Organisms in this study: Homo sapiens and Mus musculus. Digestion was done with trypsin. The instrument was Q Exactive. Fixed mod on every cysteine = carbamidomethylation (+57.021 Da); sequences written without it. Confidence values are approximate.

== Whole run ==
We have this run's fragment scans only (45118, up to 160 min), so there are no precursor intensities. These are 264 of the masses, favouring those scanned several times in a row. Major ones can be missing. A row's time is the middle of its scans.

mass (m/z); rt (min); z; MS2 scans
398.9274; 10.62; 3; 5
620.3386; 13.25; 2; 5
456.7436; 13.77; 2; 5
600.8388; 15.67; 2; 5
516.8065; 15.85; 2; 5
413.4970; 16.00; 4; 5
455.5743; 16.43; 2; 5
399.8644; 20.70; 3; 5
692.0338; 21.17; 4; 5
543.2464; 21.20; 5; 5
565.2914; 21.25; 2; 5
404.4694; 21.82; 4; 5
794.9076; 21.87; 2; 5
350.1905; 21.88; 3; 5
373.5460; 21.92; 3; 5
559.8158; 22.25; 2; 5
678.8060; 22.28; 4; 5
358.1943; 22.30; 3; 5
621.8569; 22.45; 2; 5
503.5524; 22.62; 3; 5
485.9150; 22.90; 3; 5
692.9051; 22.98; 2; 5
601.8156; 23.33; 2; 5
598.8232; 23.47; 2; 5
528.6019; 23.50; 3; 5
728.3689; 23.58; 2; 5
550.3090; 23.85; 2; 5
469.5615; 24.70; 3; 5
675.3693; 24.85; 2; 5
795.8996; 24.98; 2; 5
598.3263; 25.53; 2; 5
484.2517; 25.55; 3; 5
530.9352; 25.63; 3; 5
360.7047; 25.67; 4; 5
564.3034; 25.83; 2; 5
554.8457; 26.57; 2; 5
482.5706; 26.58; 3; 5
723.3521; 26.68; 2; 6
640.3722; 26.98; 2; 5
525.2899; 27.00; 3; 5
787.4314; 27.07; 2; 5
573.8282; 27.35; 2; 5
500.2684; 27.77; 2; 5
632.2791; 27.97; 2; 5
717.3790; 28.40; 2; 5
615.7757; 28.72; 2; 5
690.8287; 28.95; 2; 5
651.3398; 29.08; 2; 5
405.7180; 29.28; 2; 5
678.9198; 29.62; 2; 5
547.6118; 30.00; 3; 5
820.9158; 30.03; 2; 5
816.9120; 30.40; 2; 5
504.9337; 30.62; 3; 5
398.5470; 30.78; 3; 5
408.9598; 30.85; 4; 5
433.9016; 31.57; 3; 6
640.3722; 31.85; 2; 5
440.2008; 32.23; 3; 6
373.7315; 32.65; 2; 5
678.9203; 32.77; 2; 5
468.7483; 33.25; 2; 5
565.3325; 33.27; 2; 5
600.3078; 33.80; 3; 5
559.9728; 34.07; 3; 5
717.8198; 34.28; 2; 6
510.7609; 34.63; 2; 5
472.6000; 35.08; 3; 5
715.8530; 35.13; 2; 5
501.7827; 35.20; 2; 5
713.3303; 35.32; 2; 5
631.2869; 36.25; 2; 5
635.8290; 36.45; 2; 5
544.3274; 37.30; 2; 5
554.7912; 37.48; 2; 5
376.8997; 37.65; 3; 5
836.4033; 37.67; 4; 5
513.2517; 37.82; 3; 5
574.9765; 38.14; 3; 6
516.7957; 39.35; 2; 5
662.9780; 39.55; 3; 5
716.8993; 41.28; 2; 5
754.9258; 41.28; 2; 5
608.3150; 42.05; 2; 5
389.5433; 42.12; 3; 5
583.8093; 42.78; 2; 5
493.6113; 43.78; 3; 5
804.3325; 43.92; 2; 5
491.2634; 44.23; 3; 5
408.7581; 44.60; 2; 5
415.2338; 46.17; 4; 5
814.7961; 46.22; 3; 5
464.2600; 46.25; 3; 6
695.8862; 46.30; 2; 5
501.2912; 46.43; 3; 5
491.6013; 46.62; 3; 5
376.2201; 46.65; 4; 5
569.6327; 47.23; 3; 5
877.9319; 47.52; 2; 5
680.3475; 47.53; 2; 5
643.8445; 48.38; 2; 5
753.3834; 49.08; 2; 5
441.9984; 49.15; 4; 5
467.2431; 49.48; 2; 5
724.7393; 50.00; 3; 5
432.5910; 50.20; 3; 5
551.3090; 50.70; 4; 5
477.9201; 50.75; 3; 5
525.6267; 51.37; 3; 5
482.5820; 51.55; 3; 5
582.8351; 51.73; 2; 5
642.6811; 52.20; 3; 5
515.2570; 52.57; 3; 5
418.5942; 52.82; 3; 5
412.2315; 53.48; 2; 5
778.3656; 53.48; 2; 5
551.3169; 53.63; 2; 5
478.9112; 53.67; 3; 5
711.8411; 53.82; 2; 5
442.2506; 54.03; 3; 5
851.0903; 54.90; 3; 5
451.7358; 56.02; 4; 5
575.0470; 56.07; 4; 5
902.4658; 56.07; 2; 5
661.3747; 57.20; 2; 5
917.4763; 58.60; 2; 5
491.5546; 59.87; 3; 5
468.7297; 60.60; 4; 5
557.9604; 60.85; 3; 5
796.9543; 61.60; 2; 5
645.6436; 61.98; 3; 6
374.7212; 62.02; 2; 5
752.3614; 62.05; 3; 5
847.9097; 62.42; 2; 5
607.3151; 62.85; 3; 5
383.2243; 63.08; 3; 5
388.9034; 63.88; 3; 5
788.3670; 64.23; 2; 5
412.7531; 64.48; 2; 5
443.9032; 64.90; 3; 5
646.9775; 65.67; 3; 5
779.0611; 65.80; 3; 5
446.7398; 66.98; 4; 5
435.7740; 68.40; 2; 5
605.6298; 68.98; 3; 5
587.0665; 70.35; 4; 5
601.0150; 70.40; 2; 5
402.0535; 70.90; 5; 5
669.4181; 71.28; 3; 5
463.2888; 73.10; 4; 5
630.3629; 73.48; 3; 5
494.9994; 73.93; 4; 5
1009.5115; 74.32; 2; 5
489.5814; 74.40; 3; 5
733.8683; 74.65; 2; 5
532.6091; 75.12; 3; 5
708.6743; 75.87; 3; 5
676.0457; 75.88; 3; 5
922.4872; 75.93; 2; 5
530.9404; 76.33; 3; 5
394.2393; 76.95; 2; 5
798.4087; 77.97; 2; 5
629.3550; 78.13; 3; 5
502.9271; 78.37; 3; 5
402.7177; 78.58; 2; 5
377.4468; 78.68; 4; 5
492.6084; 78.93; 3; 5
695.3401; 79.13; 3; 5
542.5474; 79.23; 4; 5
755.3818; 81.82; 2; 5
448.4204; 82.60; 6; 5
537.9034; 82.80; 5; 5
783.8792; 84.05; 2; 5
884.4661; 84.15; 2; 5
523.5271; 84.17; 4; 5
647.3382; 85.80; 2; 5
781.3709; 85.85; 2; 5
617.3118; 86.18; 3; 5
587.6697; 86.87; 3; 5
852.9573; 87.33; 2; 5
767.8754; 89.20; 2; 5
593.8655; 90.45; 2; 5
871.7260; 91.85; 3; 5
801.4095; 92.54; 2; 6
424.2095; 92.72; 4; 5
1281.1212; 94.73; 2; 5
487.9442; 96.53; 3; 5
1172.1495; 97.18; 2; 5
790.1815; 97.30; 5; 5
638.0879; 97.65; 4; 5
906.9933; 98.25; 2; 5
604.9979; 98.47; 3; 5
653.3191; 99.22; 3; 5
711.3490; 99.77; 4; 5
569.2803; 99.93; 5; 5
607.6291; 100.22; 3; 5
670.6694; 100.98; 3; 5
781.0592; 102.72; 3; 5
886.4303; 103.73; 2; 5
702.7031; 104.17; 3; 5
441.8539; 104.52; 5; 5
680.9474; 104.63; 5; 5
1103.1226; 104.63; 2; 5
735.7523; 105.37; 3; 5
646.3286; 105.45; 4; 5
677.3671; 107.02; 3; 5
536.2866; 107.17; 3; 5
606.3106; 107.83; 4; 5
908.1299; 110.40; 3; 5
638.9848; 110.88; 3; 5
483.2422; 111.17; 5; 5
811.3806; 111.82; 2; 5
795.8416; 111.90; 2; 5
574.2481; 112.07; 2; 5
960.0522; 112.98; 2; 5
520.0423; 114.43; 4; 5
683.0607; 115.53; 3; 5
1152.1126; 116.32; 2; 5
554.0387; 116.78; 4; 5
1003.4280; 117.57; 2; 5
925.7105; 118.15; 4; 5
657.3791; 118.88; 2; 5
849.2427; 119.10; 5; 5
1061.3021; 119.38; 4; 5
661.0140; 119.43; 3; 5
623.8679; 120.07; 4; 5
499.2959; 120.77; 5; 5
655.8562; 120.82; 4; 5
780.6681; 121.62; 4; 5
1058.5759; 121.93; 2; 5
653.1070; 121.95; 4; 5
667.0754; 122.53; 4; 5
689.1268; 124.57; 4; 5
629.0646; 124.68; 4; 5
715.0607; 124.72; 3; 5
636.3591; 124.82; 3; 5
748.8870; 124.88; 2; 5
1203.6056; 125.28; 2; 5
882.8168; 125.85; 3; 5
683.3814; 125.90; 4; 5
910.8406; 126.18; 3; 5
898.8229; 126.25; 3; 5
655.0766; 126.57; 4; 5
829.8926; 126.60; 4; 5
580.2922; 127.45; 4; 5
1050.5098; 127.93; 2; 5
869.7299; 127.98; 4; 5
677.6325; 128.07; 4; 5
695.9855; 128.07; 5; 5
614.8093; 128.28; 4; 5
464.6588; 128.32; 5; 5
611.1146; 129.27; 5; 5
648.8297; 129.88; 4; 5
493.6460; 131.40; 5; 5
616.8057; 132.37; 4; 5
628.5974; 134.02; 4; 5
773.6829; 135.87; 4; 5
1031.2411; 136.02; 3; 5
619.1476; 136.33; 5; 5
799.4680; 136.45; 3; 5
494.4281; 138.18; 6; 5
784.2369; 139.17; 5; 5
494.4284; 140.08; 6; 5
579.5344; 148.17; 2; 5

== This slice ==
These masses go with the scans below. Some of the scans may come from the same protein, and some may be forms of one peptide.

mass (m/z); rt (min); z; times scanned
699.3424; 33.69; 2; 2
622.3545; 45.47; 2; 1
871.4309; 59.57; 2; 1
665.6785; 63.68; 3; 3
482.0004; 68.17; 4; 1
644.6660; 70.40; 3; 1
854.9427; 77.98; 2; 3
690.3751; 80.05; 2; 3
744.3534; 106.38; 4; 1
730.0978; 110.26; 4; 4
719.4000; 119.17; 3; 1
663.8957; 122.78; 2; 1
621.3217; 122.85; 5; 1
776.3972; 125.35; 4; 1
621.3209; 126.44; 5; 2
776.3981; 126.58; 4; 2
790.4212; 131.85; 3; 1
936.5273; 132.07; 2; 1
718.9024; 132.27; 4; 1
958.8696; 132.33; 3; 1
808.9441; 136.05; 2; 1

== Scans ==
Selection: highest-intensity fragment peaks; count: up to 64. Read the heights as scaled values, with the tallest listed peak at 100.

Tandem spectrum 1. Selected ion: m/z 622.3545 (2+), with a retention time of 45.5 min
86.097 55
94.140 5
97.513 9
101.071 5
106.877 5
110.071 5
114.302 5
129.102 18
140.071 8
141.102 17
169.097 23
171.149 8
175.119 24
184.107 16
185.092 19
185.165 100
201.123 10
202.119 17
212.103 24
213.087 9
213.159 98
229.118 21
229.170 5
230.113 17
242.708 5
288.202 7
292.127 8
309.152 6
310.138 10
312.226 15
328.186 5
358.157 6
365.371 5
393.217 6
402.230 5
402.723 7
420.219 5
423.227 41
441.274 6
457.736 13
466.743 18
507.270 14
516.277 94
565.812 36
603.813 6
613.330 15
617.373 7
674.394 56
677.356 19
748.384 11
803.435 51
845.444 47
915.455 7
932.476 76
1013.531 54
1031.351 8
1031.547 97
Rank 1: IVVEEGSKNIR [very strong]
Protein: Pyruvate dehydrogenase protein X component, mitochondrial (PDHX, O00330)
What each peak is: 175.119 -> y1, 288.202 -> y2, 617.373 -> y5, 674.394 -> y6, 803.435 -> y7, 932.476 -> y8, 466.743 -> y8^2+, 1031.547 -> y9, 516.277 -> y9^2+, 565.812 -> y10^2+, 213.159 -> b2, 312.226 -> b3, 441.274 -> b4, 393.217 -> y7-H2O^2+, 915.455 -> y8-NH3, 457.736 -> y8-H2O^2+, 1013.531 -> y9-H2O, 507.270 -> y9-H2O^2+, 185.165 -> a2, 201.123 -> internal-VE-CO, 229.118 -> internal-VE, 328.186 -> internal-VVE, 358.157 -> internal-VEE, 86.097 -> immonium L/I

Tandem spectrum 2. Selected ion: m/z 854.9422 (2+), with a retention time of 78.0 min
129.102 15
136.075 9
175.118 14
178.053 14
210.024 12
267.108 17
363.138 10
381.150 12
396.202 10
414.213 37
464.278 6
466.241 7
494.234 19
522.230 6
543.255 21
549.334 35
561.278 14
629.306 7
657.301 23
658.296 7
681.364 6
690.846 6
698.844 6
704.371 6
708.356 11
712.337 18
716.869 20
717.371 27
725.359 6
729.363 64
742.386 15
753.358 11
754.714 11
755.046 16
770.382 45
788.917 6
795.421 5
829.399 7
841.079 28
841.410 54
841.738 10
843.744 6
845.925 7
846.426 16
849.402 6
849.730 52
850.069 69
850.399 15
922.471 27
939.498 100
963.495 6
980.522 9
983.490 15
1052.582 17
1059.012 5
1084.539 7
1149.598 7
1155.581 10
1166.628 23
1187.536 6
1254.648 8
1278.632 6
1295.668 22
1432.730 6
Rank 1: YLHENLPIPQRNTN [very strong]
Protein: Delta-1-pyrroline-5-carboxylate synthase (ALDH18A1, P54886)
What each peak is: 729.363 -> y6, 939.498 -> y8, 1052.582 -> y9, 1166.628 -> y10, 1295.668 -> y11, 1432.730 -> y12, 716.869 -> y12^2+, 414.213 -> b3, 543.255 -> b4, 657.301 -> b5, 770.382 -> b6, 980.522 -> b8, 681.364 -> b11^2+, 788.917 -> b13^2+, 712.337 -> y6-NH3, 922.471 -> y8-NH3, 1149.598 -> y10-NH3, 1278.632 -> y11-NH3, 708.356 -> y12-NH3^2+, 396.202 -> b3-H2O, 753.358 -> b6-NH3, 850.399 -> b7-NH3, 963.495 -> b8-NH3, 629.306 -> a5, 742.386 -> a6, 846.426 -> prec-NH3^2+, 267.108 -> internal-HE, 363.138 -> internal-HEN-H2O, 381.150 -> internal-HEN, 494.234 -> internal-LHEN, 136.075 -> immonium Y, 717.371 -> y12^2+ isotope

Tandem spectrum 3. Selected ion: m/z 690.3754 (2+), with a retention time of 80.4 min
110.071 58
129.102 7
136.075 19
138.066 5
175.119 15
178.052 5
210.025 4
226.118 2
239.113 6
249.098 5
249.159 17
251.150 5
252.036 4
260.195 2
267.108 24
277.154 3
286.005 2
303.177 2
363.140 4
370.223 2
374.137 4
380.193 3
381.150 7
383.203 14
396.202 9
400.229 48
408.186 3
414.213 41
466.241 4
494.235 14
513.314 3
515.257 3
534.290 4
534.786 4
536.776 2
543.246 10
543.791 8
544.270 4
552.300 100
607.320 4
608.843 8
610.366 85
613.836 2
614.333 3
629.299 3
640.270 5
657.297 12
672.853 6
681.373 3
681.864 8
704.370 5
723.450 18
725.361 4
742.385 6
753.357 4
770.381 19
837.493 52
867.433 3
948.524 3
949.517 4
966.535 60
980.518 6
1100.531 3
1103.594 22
Against scan 2, the neutral mass is about 329.13 Da lighter. Recurring here: scan 2's b3, b5, b6 and b8. Shifted by that mass: scan 2's y6 to 400.229 (y3 here), y8 to 610.366 (y5 here), y9 to 723.450 (y6 here), y10 to 837.493 (y7 here), y11 to 966.535 (y8 here).
Rank 1: YLHENLPIPQR [very strong]
Protein: Delta-1-pyrroline-5-carboxylate synthase (ALDH18A1, P54886)
What each peak is: 175.119 -> y1, 303.177 -> y2, 400.229 -> y3, 513.314 -> y4, 610.366 -> y5, 723.450 -> y6, 837.493 -> y7, 966.535 -> y8, 1103.594 -> y9, 552.300 -> y9^2+, 608.843 -> y10^2+, 277.154 -> b2, 414.213 -> b3, 657.297 -> b5, 770.381 -> b6, 867.433 -> b7, 980.518 -> b8, 383.203 -> y3-NH3, 948.524 -> y8-H2O, 543.791 -> y9-NH3^2+, 396.202 -> b3-H2O, 640.270 -> b5-NH3, 753.357 -> b6-NH3, 249.159 -> a2, 629.299 -> a5, 742.385 -> a6, 681.373 -> prec-H2O^2+, 681.864 -> prec-NH3^2+, 226.118 -> internal-PQ, 239.113 -> internal-HE-CO, 249.098 -> internal-HE-H2O, 251.150 -> internal-LH, 267.108 -> internal-HE, 363.140 -> internal-HEN-H2O, 380.193 -> internal-LHE, 381.150 -> internal-HEN, 494.235 -> internal-LHEN, 110.071 -> immonium H, 136.075 -> immonium Y

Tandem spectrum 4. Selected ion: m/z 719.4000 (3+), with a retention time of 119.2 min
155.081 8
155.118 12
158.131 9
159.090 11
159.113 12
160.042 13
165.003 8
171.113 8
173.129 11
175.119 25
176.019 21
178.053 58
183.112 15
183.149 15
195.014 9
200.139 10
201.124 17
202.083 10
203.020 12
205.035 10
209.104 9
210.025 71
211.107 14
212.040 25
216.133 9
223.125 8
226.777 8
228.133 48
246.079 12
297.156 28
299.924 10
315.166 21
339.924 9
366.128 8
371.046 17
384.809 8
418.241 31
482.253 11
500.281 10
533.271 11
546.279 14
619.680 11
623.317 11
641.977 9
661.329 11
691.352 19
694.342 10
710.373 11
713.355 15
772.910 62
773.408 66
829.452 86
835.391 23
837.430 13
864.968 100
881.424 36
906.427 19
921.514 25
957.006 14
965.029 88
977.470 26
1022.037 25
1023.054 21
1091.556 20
Rank 1: LNSLAIGLRQIAASSQDSVGR [very strong]
Protein: Delta-1-pyrroline-5-carboxylate synthase (ALDH18A1, P54886)
What each peak is: 175.119 -> y1, 418.241 -> y4, 533.271 -> y5, 661.329 -> y6, 835.391 -> y8, 906.427 -> y9, 977.470 -> y10, 772.910 -> y15^2+, 829.452 -> y16^2+, 864.968 -> y17^2+, 921.514 -> y18^2+, 965.029 -> y19^2+, 228.133 -> b2, 315.166 -> b3, 211.107 -> b2-NH3, 297.156 -> b3-H2O, 200.139 -> a2, 171.113 -> internal-IG, 173.129 -> internal-SL-CO, 183.112 -> internal-SL-H2O, 201.124 -> internal-SL, 202.083 -> internal-NS, 773.408 -> y15^2+ isotope

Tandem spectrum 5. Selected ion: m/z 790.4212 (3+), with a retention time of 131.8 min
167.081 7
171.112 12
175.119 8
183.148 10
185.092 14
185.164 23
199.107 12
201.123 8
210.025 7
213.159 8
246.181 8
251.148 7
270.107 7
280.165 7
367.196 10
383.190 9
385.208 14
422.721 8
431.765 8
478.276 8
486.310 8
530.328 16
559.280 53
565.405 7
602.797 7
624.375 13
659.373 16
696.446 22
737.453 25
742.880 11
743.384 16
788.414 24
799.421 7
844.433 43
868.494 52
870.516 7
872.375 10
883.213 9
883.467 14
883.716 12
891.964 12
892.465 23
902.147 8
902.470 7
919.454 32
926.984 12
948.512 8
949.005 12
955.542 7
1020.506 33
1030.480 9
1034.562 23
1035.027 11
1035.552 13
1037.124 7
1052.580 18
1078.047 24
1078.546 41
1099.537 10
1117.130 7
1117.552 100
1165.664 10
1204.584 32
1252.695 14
Rank 1: GDPIKILMPSLSPTMEEGNIVK [very strong]
Protein: Pyruvate dehydrogenase protein X component, mitochondrial (PDHX, O00330)
What each peak is: 246.181 -> y2, 530.328 -> y5, 659.373 -> y6, 788.414 -> y7, 919.454 -> y8, 1020.506 -> y9, 1117.552 -> y10, 559.280 -> y10^2+, 1204.584 -> y11, 602.797 -> y11^2+, 270.107 -> b3, 383.190 -> b4, 624.375 -> b6, 737.453 -> b7, 868.494 -> b8, 1052.580 -> b10, 1165.664 -> b11, 1252.695 -> b12, 1099.537 -> y10-H2O, 948.512 -> b9-NH3, 1034.562 -> b10-H2O, 1035.552 -> b10-NH3, 167.081 -> internal-PS-H2O, 171.112 -> internal-PT-CO, 185.092 -> internal-PS, 185.164 -> internal-IV-CO, 199.107 -> internal-PT, 201.123 -> internal-SL, 213.159 -> internal-IV, 385.208 -> internal-PSLS, 486.310 -> internal-KILM, 565.405 -> internal-PIKIL, 696.446 -> internal-PIKILM

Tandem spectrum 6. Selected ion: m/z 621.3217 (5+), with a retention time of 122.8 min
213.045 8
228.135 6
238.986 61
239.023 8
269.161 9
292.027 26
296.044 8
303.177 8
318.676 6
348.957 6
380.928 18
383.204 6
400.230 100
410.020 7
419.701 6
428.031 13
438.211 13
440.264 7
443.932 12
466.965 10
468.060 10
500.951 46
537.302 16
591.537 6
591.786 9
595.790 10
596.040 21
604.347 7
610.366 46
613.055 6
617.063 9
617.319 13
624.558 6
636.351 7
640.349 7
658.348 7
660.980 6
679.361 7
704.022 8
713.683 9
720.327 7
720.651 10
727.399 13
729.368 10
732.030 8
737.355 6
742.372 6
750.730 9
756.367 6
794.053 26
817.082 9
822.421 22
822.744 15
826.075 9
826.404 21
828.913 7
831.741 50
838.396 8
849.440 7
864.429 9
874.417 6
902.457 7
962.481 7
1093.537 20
Relative to scan 3, the neutral mass is about 1722.84 Da heavier. Recurring here: scan 3's y2, y3 and y5.
Rank 1: GKDHVVSDFSEHGSLKYLHENLPIPQR [strong]
Protein: Delta-1-pyrroline-5-carboxylate synthase (ALDH18A1, P54886)
What each peak is: 303.177 -> y2, 400.230 -> y3, 610.366 -> y5, 438.211 -> b4, 636.351 -> b6, 318.676 -> b6^2+, 838.396 -> b8, 419.701 -> b8^2+, 794.053 -> b21^3+, 831.741 -> b22^3+, 383.204 -> y3-NH3

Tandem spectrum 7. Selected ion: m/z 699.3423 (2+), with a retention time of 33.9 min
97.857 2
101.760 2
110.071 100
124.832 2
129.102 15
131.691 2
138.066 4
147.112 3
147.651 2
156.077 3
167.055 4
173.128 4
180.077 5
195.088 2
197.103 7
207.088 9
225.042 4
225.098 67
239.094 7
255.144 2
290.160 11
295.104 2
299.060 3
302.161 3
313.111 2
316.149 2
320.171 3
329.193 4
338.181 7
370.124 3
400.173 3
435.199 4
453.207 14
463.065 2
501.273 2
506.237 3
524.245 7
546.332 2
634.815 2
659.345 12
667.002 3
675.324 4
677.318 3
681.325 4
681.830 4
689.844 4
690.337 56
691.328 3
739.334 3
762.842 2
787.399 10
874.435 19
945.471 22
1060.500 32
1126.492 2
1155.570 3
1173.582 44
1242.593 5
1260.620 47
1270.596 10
Rank 1: HSLDASQGTATGPR [very strong]
Protein: Pyruvate dehydrogenase protein X component, mitochondrial (PDHX, O00330)
What each peak is: 329.193 -> y3, 501.273 -> y5, 659.345 -> y7, 787.399 -> y8, 874.435 -> y9, 945.471 -> y10, 1060.500 -> y11, 1173.582 -> y12, 1260.620 -> y13, 225.098 -> b2, 338.181 -> b3, 453.207 -> b4, 524.245 -> b5, 739.334 -> b7, 255.144 -> y2-NH3, 1155.570 -> y12-H2O, 1242.593 -> y13-H2O, 207.088 -> b2-H2O, 320.171 -> b3-H2O, 435.199 -> b4-H2O, 506.237 -> b5-H2O, 197.103 -> a2, 690.337 -> prec-H2O^2+, 316.149 -> internal-SLD, 110.071 -> immonium H

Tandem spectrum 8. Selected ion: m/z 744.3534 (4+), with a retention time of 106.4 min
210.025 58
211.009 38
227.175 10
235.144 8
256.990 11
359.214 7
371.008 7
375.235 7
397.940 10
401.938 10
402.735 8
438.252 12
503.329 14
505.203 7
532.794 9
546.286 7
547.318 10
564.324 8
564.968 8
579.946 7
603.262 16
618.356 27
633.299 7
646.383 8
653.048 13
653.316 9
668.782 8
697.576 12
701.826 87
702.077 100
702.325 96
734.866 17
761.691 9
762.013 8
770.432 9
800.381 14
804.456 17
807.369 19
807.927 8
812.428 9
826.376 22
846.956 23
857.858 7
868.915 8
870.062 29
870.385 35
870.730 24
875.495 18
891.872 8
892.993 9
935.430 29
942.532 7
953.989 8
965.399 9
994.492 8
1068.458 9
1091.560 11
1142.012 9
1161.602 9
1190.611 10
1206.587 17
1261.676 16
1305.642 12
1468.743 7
Rank 1: GIPVMGHSEGICHMYVDSEASVDKVTR [very strong]
Protein: Delta-1-pyrroline-5-carboxylate synthase (ALDH18A1, P54886)
What each peak is: 375.235 -> y3, 503.329 -> y4, 618.356 -> y5, 359.214 -> y6^2+, 804.456 -> y7, 402.735 -> y7^2+, 875.495 -> y8, 438.252 -> y8^2+, 1091.560 -> y10, 546.286 -> y10^2+, 1206.587 -> y11, 1305.642 -> y12, 1468.743 -> y13, 734.866 -> y13^2+, 800.381 -> y14^2+, 868.915 -> y15^2+, 1142.012 -> y20^2+, 761.691 -> y20^3+, 807.369 -> y21^3+, 826.376 -> y22^3+, 870.062 -> y23^3+, 935.430 -> y25^3+, 701.826 -> y25^4+, 702.077 -> y25^4+ isotope, 702.325 -> y25^4+ 2nd isotope

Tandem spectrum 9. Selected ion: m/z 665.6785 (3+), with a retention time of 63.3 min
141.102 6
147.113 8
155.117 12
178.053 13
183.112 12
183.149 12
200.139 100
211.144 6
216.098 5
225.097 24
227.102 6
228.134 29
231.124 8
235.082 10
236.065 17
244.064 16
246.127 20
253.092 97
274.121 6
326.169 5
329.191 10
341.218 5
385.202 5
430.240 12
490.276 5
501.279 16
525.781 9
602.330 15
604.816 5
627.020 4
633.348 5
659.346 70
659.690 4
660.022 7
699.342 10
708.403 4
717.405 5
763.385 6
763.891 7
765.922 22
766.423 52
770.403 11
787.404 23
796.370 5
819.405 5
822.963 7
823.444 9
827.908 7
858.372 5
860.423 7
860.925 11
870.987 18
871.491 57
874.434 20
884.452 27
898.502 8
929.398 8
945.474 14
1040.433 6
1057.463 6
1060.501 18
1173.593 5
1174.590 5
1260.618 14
Relative to scan 7, the neutral mass is about 597.34 Da heavier. The peaks in common include that scan's y5, y7, y8, y9, y10, y11, y12 and y13.
Rank 1: NILEKHSLDASQGTATGPR [very strong]
Protein: Pyruvate dehydrogenase protein X component, mitochondrial (PDHX, O00330)
What each peak is: 329.191 -> y3, 430.240 -> y4, 501.279 -> y5, 602.330 -> y6, 659.346 -> y7, 787.404 -> y8, 874.434 -> y9, 945.474 -> y10, 1060.501 -> y11, 1173.593 -> y12, 1260.618 -> y13, 699.342 -> y14^2+, 763.385 -> y15^2+, 827.908 -> y16^2+, 884.452 -> y17^2+, 228.134 -> b2, 341.218 -> b3, 525.781 -> b9^2+, 604.816 -> b11^2+, 385.202 -> y8-H2O^2+, 717.405 -> b6-H2O, 200.139 -> a2, 216.098 -> internal-SQ, 225.097 -> internal-HS, 763.891 -> y15^2+ isotope, 1174.590 -> y12 isotope

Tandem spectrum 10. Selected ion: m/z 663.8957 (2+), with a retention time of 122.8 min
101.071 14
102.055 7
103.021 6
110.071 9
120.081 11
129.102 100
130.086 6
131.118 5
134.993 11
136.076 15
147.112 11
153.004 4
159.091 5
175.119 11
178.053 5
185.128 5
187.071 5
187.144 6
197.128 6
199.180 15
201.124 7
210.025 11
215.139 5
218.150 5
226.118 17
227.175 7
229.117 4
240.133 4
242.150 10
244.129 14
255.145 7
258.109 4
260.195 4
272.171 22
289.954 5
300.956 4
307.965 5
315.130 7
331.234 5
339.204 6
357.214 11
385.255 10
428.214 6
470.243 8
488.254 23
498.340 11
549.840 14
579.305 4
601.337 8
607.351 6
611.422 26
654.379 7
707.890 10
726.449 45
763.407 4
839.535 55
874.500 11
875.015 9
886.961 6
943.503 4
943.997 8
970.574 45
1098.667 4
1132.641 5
Rank 1: LDKMIDLIIPR [very strong]
Protein: Delta-1-pyrroline-5-carboxylate synthase (ALDH18A1, P54886)
What each peak is: 175.119 -> y1, 272.171 -> y2, 385.255 -> y3, 498.340 -> y4, 611.422 -> y5, 726.449 -> y6, 839.535 -> y7, 970.574 -> y8, 1098.667 -> y9, 549.840 -> y9^2+, 607.351 -> y10^2+, 229.117 -> b2, 357.214 -> b3, 488.254 -> b4, 601.337 -> b5, 255.145 -> y2-NH3, 339.204 -> b3-H2O, 470.243 -> b4-H2O, 201.124 -> a2, 199.180 -> internal-LI-CO, 227.175 -> internal-LI, 244.129 -> internal-DK

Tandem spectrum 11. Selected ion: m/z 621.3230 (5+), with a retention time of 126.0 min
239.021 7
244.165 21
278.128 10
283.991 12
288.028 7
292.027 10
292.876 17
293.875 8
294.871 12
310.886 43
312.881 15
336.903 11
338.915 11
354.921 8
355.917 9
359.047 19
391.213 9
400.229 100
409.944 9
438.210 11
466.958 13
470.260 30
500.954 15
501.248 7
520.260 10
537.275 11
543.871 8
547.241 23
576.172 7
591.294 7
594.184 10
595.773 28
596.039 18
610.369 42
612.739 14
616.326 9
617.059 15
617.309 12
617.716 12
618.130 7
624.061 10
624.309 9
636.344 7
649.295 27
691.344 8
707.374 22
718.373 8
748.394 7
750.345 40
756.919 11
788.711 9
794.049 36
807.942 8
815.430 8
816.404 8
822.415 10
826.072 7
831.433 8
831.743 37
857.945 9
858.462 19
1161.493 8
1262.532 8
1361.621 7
The same precursor as scan 6, but 3 min later. Shared peaks include that scan's b4, b6, b21^3+, b22^3+, y3 and y5.
Rank 1: GKDHVVSDFSEHGSLKYLHENLPIPQR [weak]
Protein: Delta-1-pyrroline-5-carboxylate synthase (ALDH18A1, P54886), if the peptide is right
What each peak is: 400.229 -> y3, 610.369 -> y5, 438.210 -> b4, 537.275 -> b5, 636.344 -> b6, 794.049 -> b21^3+, 831.743 -> b22^3+, 520.260 -> b5-NH3, 617.716 -> prec-H2O^5+

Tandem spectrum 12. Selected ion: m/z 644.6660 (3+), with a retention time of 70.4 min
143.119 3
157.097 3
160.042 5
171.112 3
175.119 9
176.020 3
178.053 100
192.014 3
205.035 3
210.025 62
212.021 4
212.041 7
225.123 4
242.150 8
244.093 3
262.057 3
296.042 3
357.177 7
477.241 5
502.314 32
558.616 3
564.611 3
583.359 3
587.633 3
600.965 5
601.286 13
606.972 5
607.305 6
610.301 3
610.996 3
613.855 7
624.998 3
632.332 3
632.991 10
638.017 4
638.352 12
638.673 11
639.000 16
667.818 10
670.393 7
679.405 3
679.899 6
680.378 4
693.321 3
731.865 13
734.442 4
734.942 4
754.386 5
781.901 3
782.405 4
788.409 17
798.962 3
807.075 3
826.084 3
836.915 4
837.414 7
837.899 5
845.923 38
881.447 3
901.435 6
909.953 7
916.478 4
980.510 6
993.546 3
Rank 1: LQDLKDRLEQSESTNR [very strong]
Protein: Isoform 3 of Outer dense fiber protein 2 (ODF2, Q5BJF6-3) (or a close relative)
What each peak is: 175.119 -> y1, 477.241 -> y4, 693.321 -> y6, 610.301 -> y10^2+, 667.818 -> y11^2+, 731.865 -> y12^2+, 788.409 -> y13^2+, 845.923 -> y14^2+, 909.953 -> y15^2+, 606.972 -> y15^3+, 242.150 -> b2, 357.177 -> b3, 836.915 -> y14-H2O^2+, 837.414 -> y14-NH3^2+, 901.435 -> y15-NH3^2+, 225.123 -> b2-NH3, 607.305 -> y15^3+ isotope

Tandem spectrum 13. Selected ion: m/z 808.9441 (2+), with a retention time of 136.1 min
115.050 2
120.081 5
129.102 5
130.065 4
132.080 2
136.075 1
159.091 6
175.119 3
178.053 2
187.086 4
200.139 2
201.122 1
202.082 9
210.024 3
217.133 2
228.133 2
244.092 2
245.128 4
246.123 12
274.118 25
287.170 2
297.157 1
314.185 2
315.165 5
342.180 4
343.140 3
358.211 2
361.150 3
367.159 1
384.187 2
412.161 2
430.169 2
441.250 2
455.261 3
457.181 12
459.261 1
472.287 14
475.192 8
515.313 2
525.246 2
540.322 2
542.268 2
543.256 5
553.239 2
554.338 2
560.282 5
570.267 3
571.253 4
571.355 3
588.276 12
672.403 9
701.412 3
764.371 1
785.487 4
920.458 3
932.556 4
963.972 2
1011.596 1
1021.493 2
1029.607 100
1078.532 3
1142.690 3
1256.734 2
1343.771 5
Rank 1: SWSNIPFITVPLSR [very strong]
Protein: Delta-1-pyrroline-5-carboxylate synthase (ALDH18A1, P54886)
What each peak is: 175.119 -> y1, 472.287 -> y4, 571.355 -> y5, 672.403 -> y6, 785.487 -> y7, 932.556 -> y8, 1029.607 -> y9, 1142.690 -> y10, 1256.734 -> y11, 1343.771 -> y12, 274.118 -> b2, 361.150 -> b3, 475.192 -> b4, 588.276 -> b5, 358.211 -> y3-NH3, 455.261 -> y4-NH3, 1011.596 -> y9-H2O, 343.140 -> b3-H2O, 457.181 -> b4-H2O, 570.267 -> b5-H2O, 571.253 -> b5-NH3, 246.123 -> a2, 560.282 -> a5, 200.139 -> internal-NI-CO, 201.122 -> internal-TV, 202.082 -> internal-SN, 217.133 -> internal-PF-CO, 228.133 -> internal-NI, 245.128 -> internal-PF, 297.157 -> internal-SNI-H2O, 315.165 -> internal-SNI, 459.261 -> internal-PFIT, 120.081 -> immonium F, 159.091 -> immonium W

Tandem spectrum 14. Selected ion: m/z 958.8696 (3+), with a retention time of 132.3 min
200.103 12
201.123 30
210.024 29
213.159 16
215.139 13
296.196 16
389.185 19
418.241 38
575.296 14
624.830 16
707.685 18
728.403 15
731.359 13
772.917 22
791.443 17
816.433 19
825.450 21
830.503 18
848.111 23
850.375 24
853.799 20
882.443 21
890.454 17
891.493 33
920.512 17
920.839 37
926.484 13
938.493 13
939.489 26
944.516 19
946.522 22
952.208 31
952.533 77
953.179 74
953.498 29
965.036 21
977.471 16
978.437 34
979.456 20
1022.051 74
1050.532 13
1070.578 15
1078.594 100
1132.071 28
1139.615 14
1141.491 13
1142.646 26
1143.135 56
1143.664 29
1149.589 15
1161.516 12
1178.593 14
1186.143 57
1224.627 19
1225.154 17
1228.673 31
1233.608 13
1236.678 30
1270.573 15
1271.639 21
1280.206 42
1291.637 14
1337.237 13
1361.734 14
Rank 1: LSLSTSKLNSLAIGLRQIAASSQDSVGR with an M+2 precursor [strong]
Protein: Delta-1-pyrroline-5-carboxylate synthase (ALDH18A1, P54886)
What each peak is: 418.241 -> y4, 977.471 -> y10, 772.917 -> y15^2+, 965.036 -> y19^2+, 1022.051 -> y20^2+, 1078.594 -> y21^2+, 1142.646 -> y22^2+, 1186.143 -> y23^2+, 1236.678 -> y24^2+, 1280.206 -> y25^2+, 853.799 -> y25^3+, 891.493 -> y26^3+, 920.512 -> y27^3+, 201.123 -> b2, 830.503 -> b8, 296.196 -> b3-H2O, 952.208 -> prec-H2O^3+, 952.533 -> prec-NH3^3+, 920.839 -> y27^3+ isotope

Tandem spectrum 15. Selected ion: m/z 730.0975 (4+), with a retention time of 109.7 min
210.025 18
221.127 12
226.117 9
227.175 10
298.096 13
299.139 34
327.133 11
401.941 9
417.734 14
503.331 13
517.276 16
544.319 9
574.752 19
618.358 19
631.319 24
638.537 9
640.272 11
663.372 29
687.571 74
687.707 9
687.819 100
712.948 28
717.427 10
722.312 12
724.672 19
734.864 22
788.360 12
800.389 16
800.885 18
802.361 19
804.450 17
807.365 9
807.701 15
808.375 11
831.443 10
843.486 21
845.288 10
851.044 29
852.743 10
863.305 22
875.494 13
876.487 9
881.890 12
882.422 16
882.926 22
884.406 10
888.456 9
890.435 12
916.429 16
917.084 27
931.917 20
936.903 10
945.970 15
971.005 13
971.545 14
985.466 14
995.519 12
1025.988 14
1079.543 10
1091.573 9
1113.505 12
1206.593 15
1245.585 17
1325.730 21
Relative to scan 8, this peptide measures about 57.02 Da lighter. Recurring here: that scan's y5, y7, y8, y10, y11, y13^2+, y14^2+ and y21^3+.
Rank 1: IPVMGHSEGICHMYVDSEASVDKVTR [strong]
Protein: Delta-1-pyrroline-5-carboxylate synthase (ALDH18A1, P54886)
What each peak is: 503.331 -> y4, 618.358 -> y5, 717.427 -> y6, 804.450 -> y7, 875.494 -> y8, 1091.573 -> y10, 1206.593 -> y11, 734.864 -> y13^2+, 800.389 -> y14^2+, 807.365 -> y21^3+, 800.885 -> y14^2+ isotope, 807.701 -> y21^3+ isotope

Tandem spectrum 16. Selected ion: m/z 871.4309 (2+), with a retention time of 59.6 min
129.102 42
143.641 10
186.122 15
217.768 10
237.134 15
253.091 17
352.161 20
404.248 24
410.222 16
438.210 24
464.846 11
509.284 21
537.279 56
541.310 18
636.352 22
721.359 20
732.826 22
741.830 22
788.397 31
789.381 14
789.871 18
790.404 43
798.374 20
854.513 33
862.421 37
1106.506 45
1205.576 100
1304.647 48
Rank 1: GKDHVVSDFSEHGSLK [very strong]
Protein: Delta-1-pyrroline-5-carboxylate synthase (ALDH18A1, P54886)
What each peak is: 404.248 -> y4, 541.310 -> y5, 1106.506 -> y10, 1205.576 -> y11, 1304.647 -> y12, 721.359 -> y13^2+, 186.122 -> b2, 438.210 -> b4, 537.279 -> b5, 636.352 -> b6, 741.830 -> b14^2+, 798.374 -> b15^2+, 129.102 -> y1-H2O, 732.826 -> b14-H2O^2+, 789.381 -> b15-H2O^2+, 789.871 -> b15-NH3^2+, 509.284 -> a5, 862.421 -> prec-H2O^2+, 237.134 -> internal-HV, 253.091 -> internal-DH, 352.161 -> internal-DHV

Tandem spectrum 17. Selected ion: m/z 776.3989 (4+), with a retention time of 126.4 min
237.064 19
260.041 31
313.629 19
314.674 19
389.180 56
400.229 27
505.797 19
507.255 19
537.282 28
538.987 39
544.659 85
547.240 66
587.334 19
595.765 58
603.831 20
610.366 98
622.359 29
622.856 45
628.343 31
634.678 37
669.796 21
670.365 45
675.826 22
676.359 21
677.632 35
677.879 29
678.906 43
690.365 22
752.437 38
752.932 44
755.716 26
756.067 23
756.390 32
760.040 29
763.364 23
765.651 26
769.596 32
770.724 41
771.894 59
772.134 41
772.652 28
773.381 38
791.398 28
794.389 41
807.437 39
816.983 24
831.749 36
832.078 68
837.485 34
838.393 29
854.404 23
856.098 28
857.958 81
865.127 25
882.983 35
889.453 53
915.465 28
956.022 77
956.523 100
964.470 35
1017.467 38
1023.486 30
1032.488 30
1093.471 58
The same neutral mass as scan 6, at another charge, but 4 min later. Shared peaks include scan 6's b8, b22^3+, y3 and y5.
Rank 1: GKDHVVSDFSEHGSLKYLHENLPIPQR [strong]
Protein: Delta-1-pyrroline-5-carboxylate synthase (ALDH18A1, P54886)
What each peak is: 400.229 -> y3, 610.366 -> y5, 837.485 -> y7, 690.365 -> y11^2+, 882.983 -> y15^2+, 634.678 -> y16^3+, 755.716 -> y19^3+, 856.098 -> y22^3+, 537.282 -> b5, 838.393 -> b8, 669.796 -> b12^2+, 831.749 -> b22^3+, 771.894 -> prec-H2O^4+, 772.134 -> prec-NH3^4+, 832.078 -> b22^3+ isotope

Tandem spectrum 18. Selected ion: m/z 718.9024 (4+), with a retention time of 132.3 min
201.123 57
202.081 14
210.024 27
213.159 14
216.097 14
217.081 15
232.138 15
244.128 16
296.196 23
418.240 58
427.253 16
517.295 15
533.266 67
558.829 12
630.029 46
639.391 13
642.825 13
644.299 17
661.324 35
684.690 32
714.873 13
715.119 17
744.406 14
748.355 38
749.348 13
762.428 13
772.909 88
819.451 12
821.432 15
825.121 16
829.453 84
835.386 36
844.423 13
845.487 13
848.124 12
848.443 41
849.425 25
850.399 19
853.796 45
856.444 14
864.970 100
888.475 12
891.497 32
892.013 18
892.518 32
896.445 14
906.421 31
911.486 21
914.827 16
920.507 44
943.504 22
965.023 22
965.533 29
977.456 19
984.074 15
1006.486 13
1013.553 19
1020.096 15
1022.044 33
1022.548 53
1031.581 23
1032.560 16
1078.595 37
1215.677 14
Compared with scan 4, this peptide measures about 716.40 Da heavier. Recurring here: scan 4's y6, y8, y9, y10, y15^2+, y16^2+, y17^2+ and y19^2+. Moved by the same mass: that scan's b3 to 1031.581 (b10 here).
Rank 1: LSLSTSKLNSLAIGLRQIAASSQDSVGR [very strong]
Protein: Delta-1-pyrroline-5-carboxylate synthase (ALDH18A1, P54886)
What each peak is: 232.138 -> y2, 418.240 -> y4, 533.266 -> y5, 661.324 -> y6, 748.355 -> y7, 835.386 -> y8, 906.421 -> y9, 977.456 -> y10, 744.406 -> y14^2+, 772.909 -> y15^2+, 829.453 -> y16^2+, 864.970 -> y17^2+, 965.023 -> y19^2+, 1022.044 -> y20^2+, 1078.595 -> y21^2+, 853.796 -> y25^3+, 891.497 -> y26^3+, 920.507 -> y27^3+, 201.123 -> b2, 1031.581 -> b10, 1215.677 -> b12, 892.013 -> b17^2+, 984.074 -> b19^2+, 848.124 -> b25^3+, 644.299 -> y6-NH3, 856.444 -> y17-NH3^2+, 296.196 -> b3-H2O, 1013.553 -> b10-H2O, 202.081 -> internal-NS, 216.097 -> internal-SQ, 244.128 -> internal-SVG, 892.518 -> b17^2+ isotope, 1022.548 -> y20^2+ isotope

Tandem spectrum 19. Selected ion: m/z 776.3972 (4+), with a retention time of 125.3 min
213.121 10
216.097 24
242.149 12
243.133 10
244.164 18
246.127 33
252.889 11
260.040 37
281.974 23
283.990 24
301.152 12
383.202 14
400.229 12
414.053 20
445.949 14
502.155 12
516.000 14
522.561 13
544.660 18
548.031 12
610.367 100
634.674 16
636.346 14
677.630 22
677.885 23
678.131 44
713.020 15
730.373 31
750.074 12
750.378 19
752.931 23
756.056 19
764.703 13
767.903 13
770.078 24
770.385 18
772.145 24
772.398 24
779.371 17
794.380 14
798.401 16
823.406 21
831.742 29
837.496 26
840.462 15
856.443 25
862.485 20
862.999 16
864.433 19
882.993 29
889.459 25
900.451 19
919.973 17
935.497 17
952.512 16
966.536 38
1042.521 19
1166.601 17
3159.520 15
The same precursor as scan 17. The peaks in common include scan 17's b22^3+, y3, y5, y7 and y15^2+.
Rank 1: GKDHVVSDFSEHGSLKYLHENLPIPQR [strong]
Protein: Delta-1-pyrroline-5-carboxylate synthase (ALDH18A1, P54886)
What each peak is: 400.229 -> y3, 610.367 -> y5, 837.496 -> y7, 966.536 -> y8, 882.993 -> y15^2+, 301.152 -> b3, 636.346 -> b6, 713.020 -> b19^3+, 831.742 -> b22^3+, 383.202 -> y3-NH3, 772.145 -> prec-NH3^4+, 772.398 -> prec-NH3^4+ isotope

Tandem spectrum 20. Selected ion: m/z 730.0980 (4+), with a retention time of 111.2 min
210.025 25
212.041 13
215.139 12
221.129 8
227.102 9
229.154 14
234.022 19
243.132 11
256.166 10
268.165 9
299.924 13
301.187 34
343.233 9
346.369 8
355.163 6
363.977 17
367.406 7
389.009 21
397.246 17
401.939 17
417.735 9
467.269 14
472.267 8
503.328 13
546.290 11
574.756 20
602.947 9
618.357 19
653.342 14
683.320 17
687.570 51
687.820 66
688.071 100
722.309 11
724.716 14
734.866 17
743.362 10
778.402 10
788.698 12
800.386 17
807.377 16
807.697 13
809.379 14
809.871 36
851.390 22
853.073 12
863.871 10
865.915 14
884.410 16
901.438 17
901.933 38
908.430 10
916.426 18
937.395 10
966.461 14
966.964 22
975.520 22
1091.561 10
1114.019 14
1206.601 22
Same precursor as scan 15. Shared peaks include scan 15's y4, y5, y10, y11, y13^2+, y14^2+ and y21^3+.
Rank 1: IPVMGHSEGICHMYVDSEASVDKVTR [strong]
Protein: Delta-1-pyrroline-5-carboxylate synthase (ALDH18A1, P54886)
What each peak is: 503.328 -> y4, 618.357 -> y5, 1091.561 -> y10, 546.290 -> y10^2+, 1206.601 -> y11, 653.342 -> y12^2+, 734.866 -> y13^2+, 800.386 -> y14^2+, 807.377 -> y21^3+, 908.430 -> b9

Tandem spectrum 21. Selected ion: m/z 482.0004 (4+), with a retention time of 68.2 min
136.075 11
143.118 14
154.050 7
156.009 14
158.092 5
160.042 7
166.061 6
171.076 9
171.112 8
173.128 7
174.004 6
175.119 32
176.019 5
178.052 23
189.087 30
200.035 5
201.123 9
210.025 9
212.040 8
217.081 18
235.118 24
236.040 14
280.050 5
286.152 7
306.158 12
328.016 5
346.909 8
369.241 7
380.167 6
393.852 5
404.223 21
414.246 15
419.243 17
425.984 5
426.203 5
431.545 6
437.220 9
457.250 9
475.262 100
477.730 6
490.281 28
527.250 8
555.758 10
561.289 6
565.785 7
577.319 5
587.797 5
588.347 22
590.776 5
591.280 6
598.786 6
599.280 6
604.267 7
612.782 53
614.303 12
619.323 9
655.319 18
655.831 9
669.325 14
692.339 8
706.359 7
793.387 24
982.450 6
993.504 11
Rank 1: KMEGHYVHAGNIIATQR [very strong]
Protein: Large ribosomal subunit protein bL27m (MRPL27, Q9P0M9)
What each peak is: 175.119 -> y1, 404.223 -> y3, 475.262 -> y4, 588.347 -> y5, 982.450 -> b8, 527.250 -> b9^2+, 555.758 -> b10^2+, 612.782 -> b11^2+, 669.325 -> b12^2+, 158.092 -> y1-NH3, 286.152 -> y2-NH3, 457.250 -> y4-H2O, 604.267 -> b11-NH3^2+, 380.167 -> internal-HAGN, 136.075 -> immonium Y

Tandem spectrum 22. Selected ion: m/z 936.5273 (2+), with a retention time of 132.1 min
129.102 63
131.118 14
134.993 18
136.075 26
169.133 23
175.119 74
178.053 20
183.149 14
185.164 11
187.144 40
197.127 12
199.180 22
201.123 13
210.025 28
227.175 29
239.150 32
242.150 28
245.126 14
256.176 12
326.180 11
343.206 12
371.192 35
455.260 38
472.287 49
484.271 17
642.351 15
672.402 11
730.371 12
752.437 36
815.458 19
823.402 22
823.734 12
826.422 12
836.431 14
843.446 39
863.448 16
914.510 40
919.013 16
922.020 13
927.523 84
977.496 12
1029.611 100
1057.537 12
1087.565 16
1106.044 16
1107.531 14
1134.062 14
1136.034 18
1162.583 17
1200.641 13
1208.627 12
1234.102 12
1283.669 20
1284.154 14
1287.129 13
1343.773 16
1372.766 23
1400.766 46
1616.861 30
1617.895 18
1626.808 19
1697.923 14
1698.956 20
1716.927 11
Against scan 13, this peptide measures about 255.17 Da heavier. Recurring here: that scan's y1, y4, y6, y9 and y12. Shifted by that mass: that scan's b4 to 730.371 (b6 here), b5 to 843.446 (b7 here).
Rank 1: VRSWSNIPFITVPLSR [very strong]
Protein: Delta-1-pyrroline-5-carboxylate synthase (ALDH18A1, P54886)
What each peak is: 175.119 -> y1, 472.287 -> y4, 672.402 -> y6, 1029.611 -> y9, 1343.773 -> y12, 1616.861 -> y14, 256.176 -> b2, 343.206 -> b3, 730.371 -> b6, 843.446 -> b7, 1087.565 -> b9, 1200.641 -> b10, 1400.766 -> b12, 1697.923 -> b15, 245.126 -> y2-NH3, 455.260 -> y4-NH3, 239.150 -> b2-NH3, 326.180 -> b3-NH3, 826.422 -> b7-NH3, 1283.669 -> b11-H2O, 642.351 -> b11-H2O^2+, 1372.766 -> a12, 927.523 -> prec-H2O^2+, 169.133 -> internal-VP-CO, 197.127 -> internal-VP, 201.123 -> internal-TV

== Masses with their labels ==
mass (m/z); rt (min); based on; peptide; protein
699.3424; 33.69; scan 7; HSLDASQGTATGPR; PDHX
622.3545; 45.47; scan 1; IVVEEGSKNIR; PDHX
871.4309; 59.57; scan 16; GKDHVVSDFSEHGSLK; ALDH18A1
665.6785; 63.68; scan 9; NILEKHSLDASQGTATGPR; PDHX
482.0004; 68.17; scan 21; KMEGHYVHAGNIIATQR; MRPL27
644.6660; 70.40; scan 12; LQDLKDRLEQSESTNR; ODF2 (or a close relative)
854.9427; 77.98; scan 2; YLHENLPIPQRNTN; ALDH18A1
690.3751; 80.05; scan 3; YLHENLPIPQR; ALDH18A1
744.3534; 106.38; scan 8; GIPVMGHSEGICHMYVDSEASVDKVTR; ALDH18A1
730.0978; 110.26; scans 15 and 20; IPVMGHSEGICHMYVDSEASVDKVTR; ALDH18A1
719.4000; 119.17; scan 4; LNSLAIGLRQIAASSQDSVGR; ALDH18A1
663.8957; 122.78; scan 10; LDKMIDLIIPR; ALDH18A1
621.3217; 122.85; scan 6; GKDHVVSDFSEHGSLKYLHENLPIPQR; ALDH18A1
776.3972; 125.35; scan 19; GKDHVVSDFSEHGSLKYLHENLPIPQR; ALDH18A1
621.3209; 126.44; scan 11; GKDHVVSDFSEHGSLKYLHENLPIPQR (uncertain); ALDH18A1, if the peptide is right
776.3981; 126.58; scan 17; GKDHVVSDFSEHGSLKYLHENLPIPQR; ALDH18A1
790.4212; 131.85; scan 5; GDPIKILMPSLSPTMEEGNIVK; PDHX
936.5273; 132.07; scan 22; VRSWSNIPFITVPLSR; ALDH18A1
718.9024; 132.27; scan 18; LSLSTSKLNSLAIGLRQIAASSQDSVGR; ALDH18A1
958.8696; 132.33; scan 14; LSLSTSKLNSLAIGLRQIAASSQDSVGR with an M+2 precursor; ALDH18A1
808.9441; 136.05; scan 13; SWSNIPFITVPLSR; ALDH18A1

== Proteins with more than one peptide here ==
- Scans 1, 5, 7 and 9: 4 peptides of Pyruvate dehydrogenase protein X component, mitochondrial (PDHX, O00330). These scans cover residues 54-75, 113-123 and 190-208 of its 501 residues.
- Scans 2, 3, 4, 6, 8, 10, 13, 14, 15, 16, 17, 18, 19, 20 and 22: 11 peptides of Delta-1-pyrroline-5-carboxylate synthase (ALDH18A1, P54886). These scans cover residues 40-55, 426-453, 548-558, 573-599 and 766-795 of its 795 residues. Scan 11 may belong here too.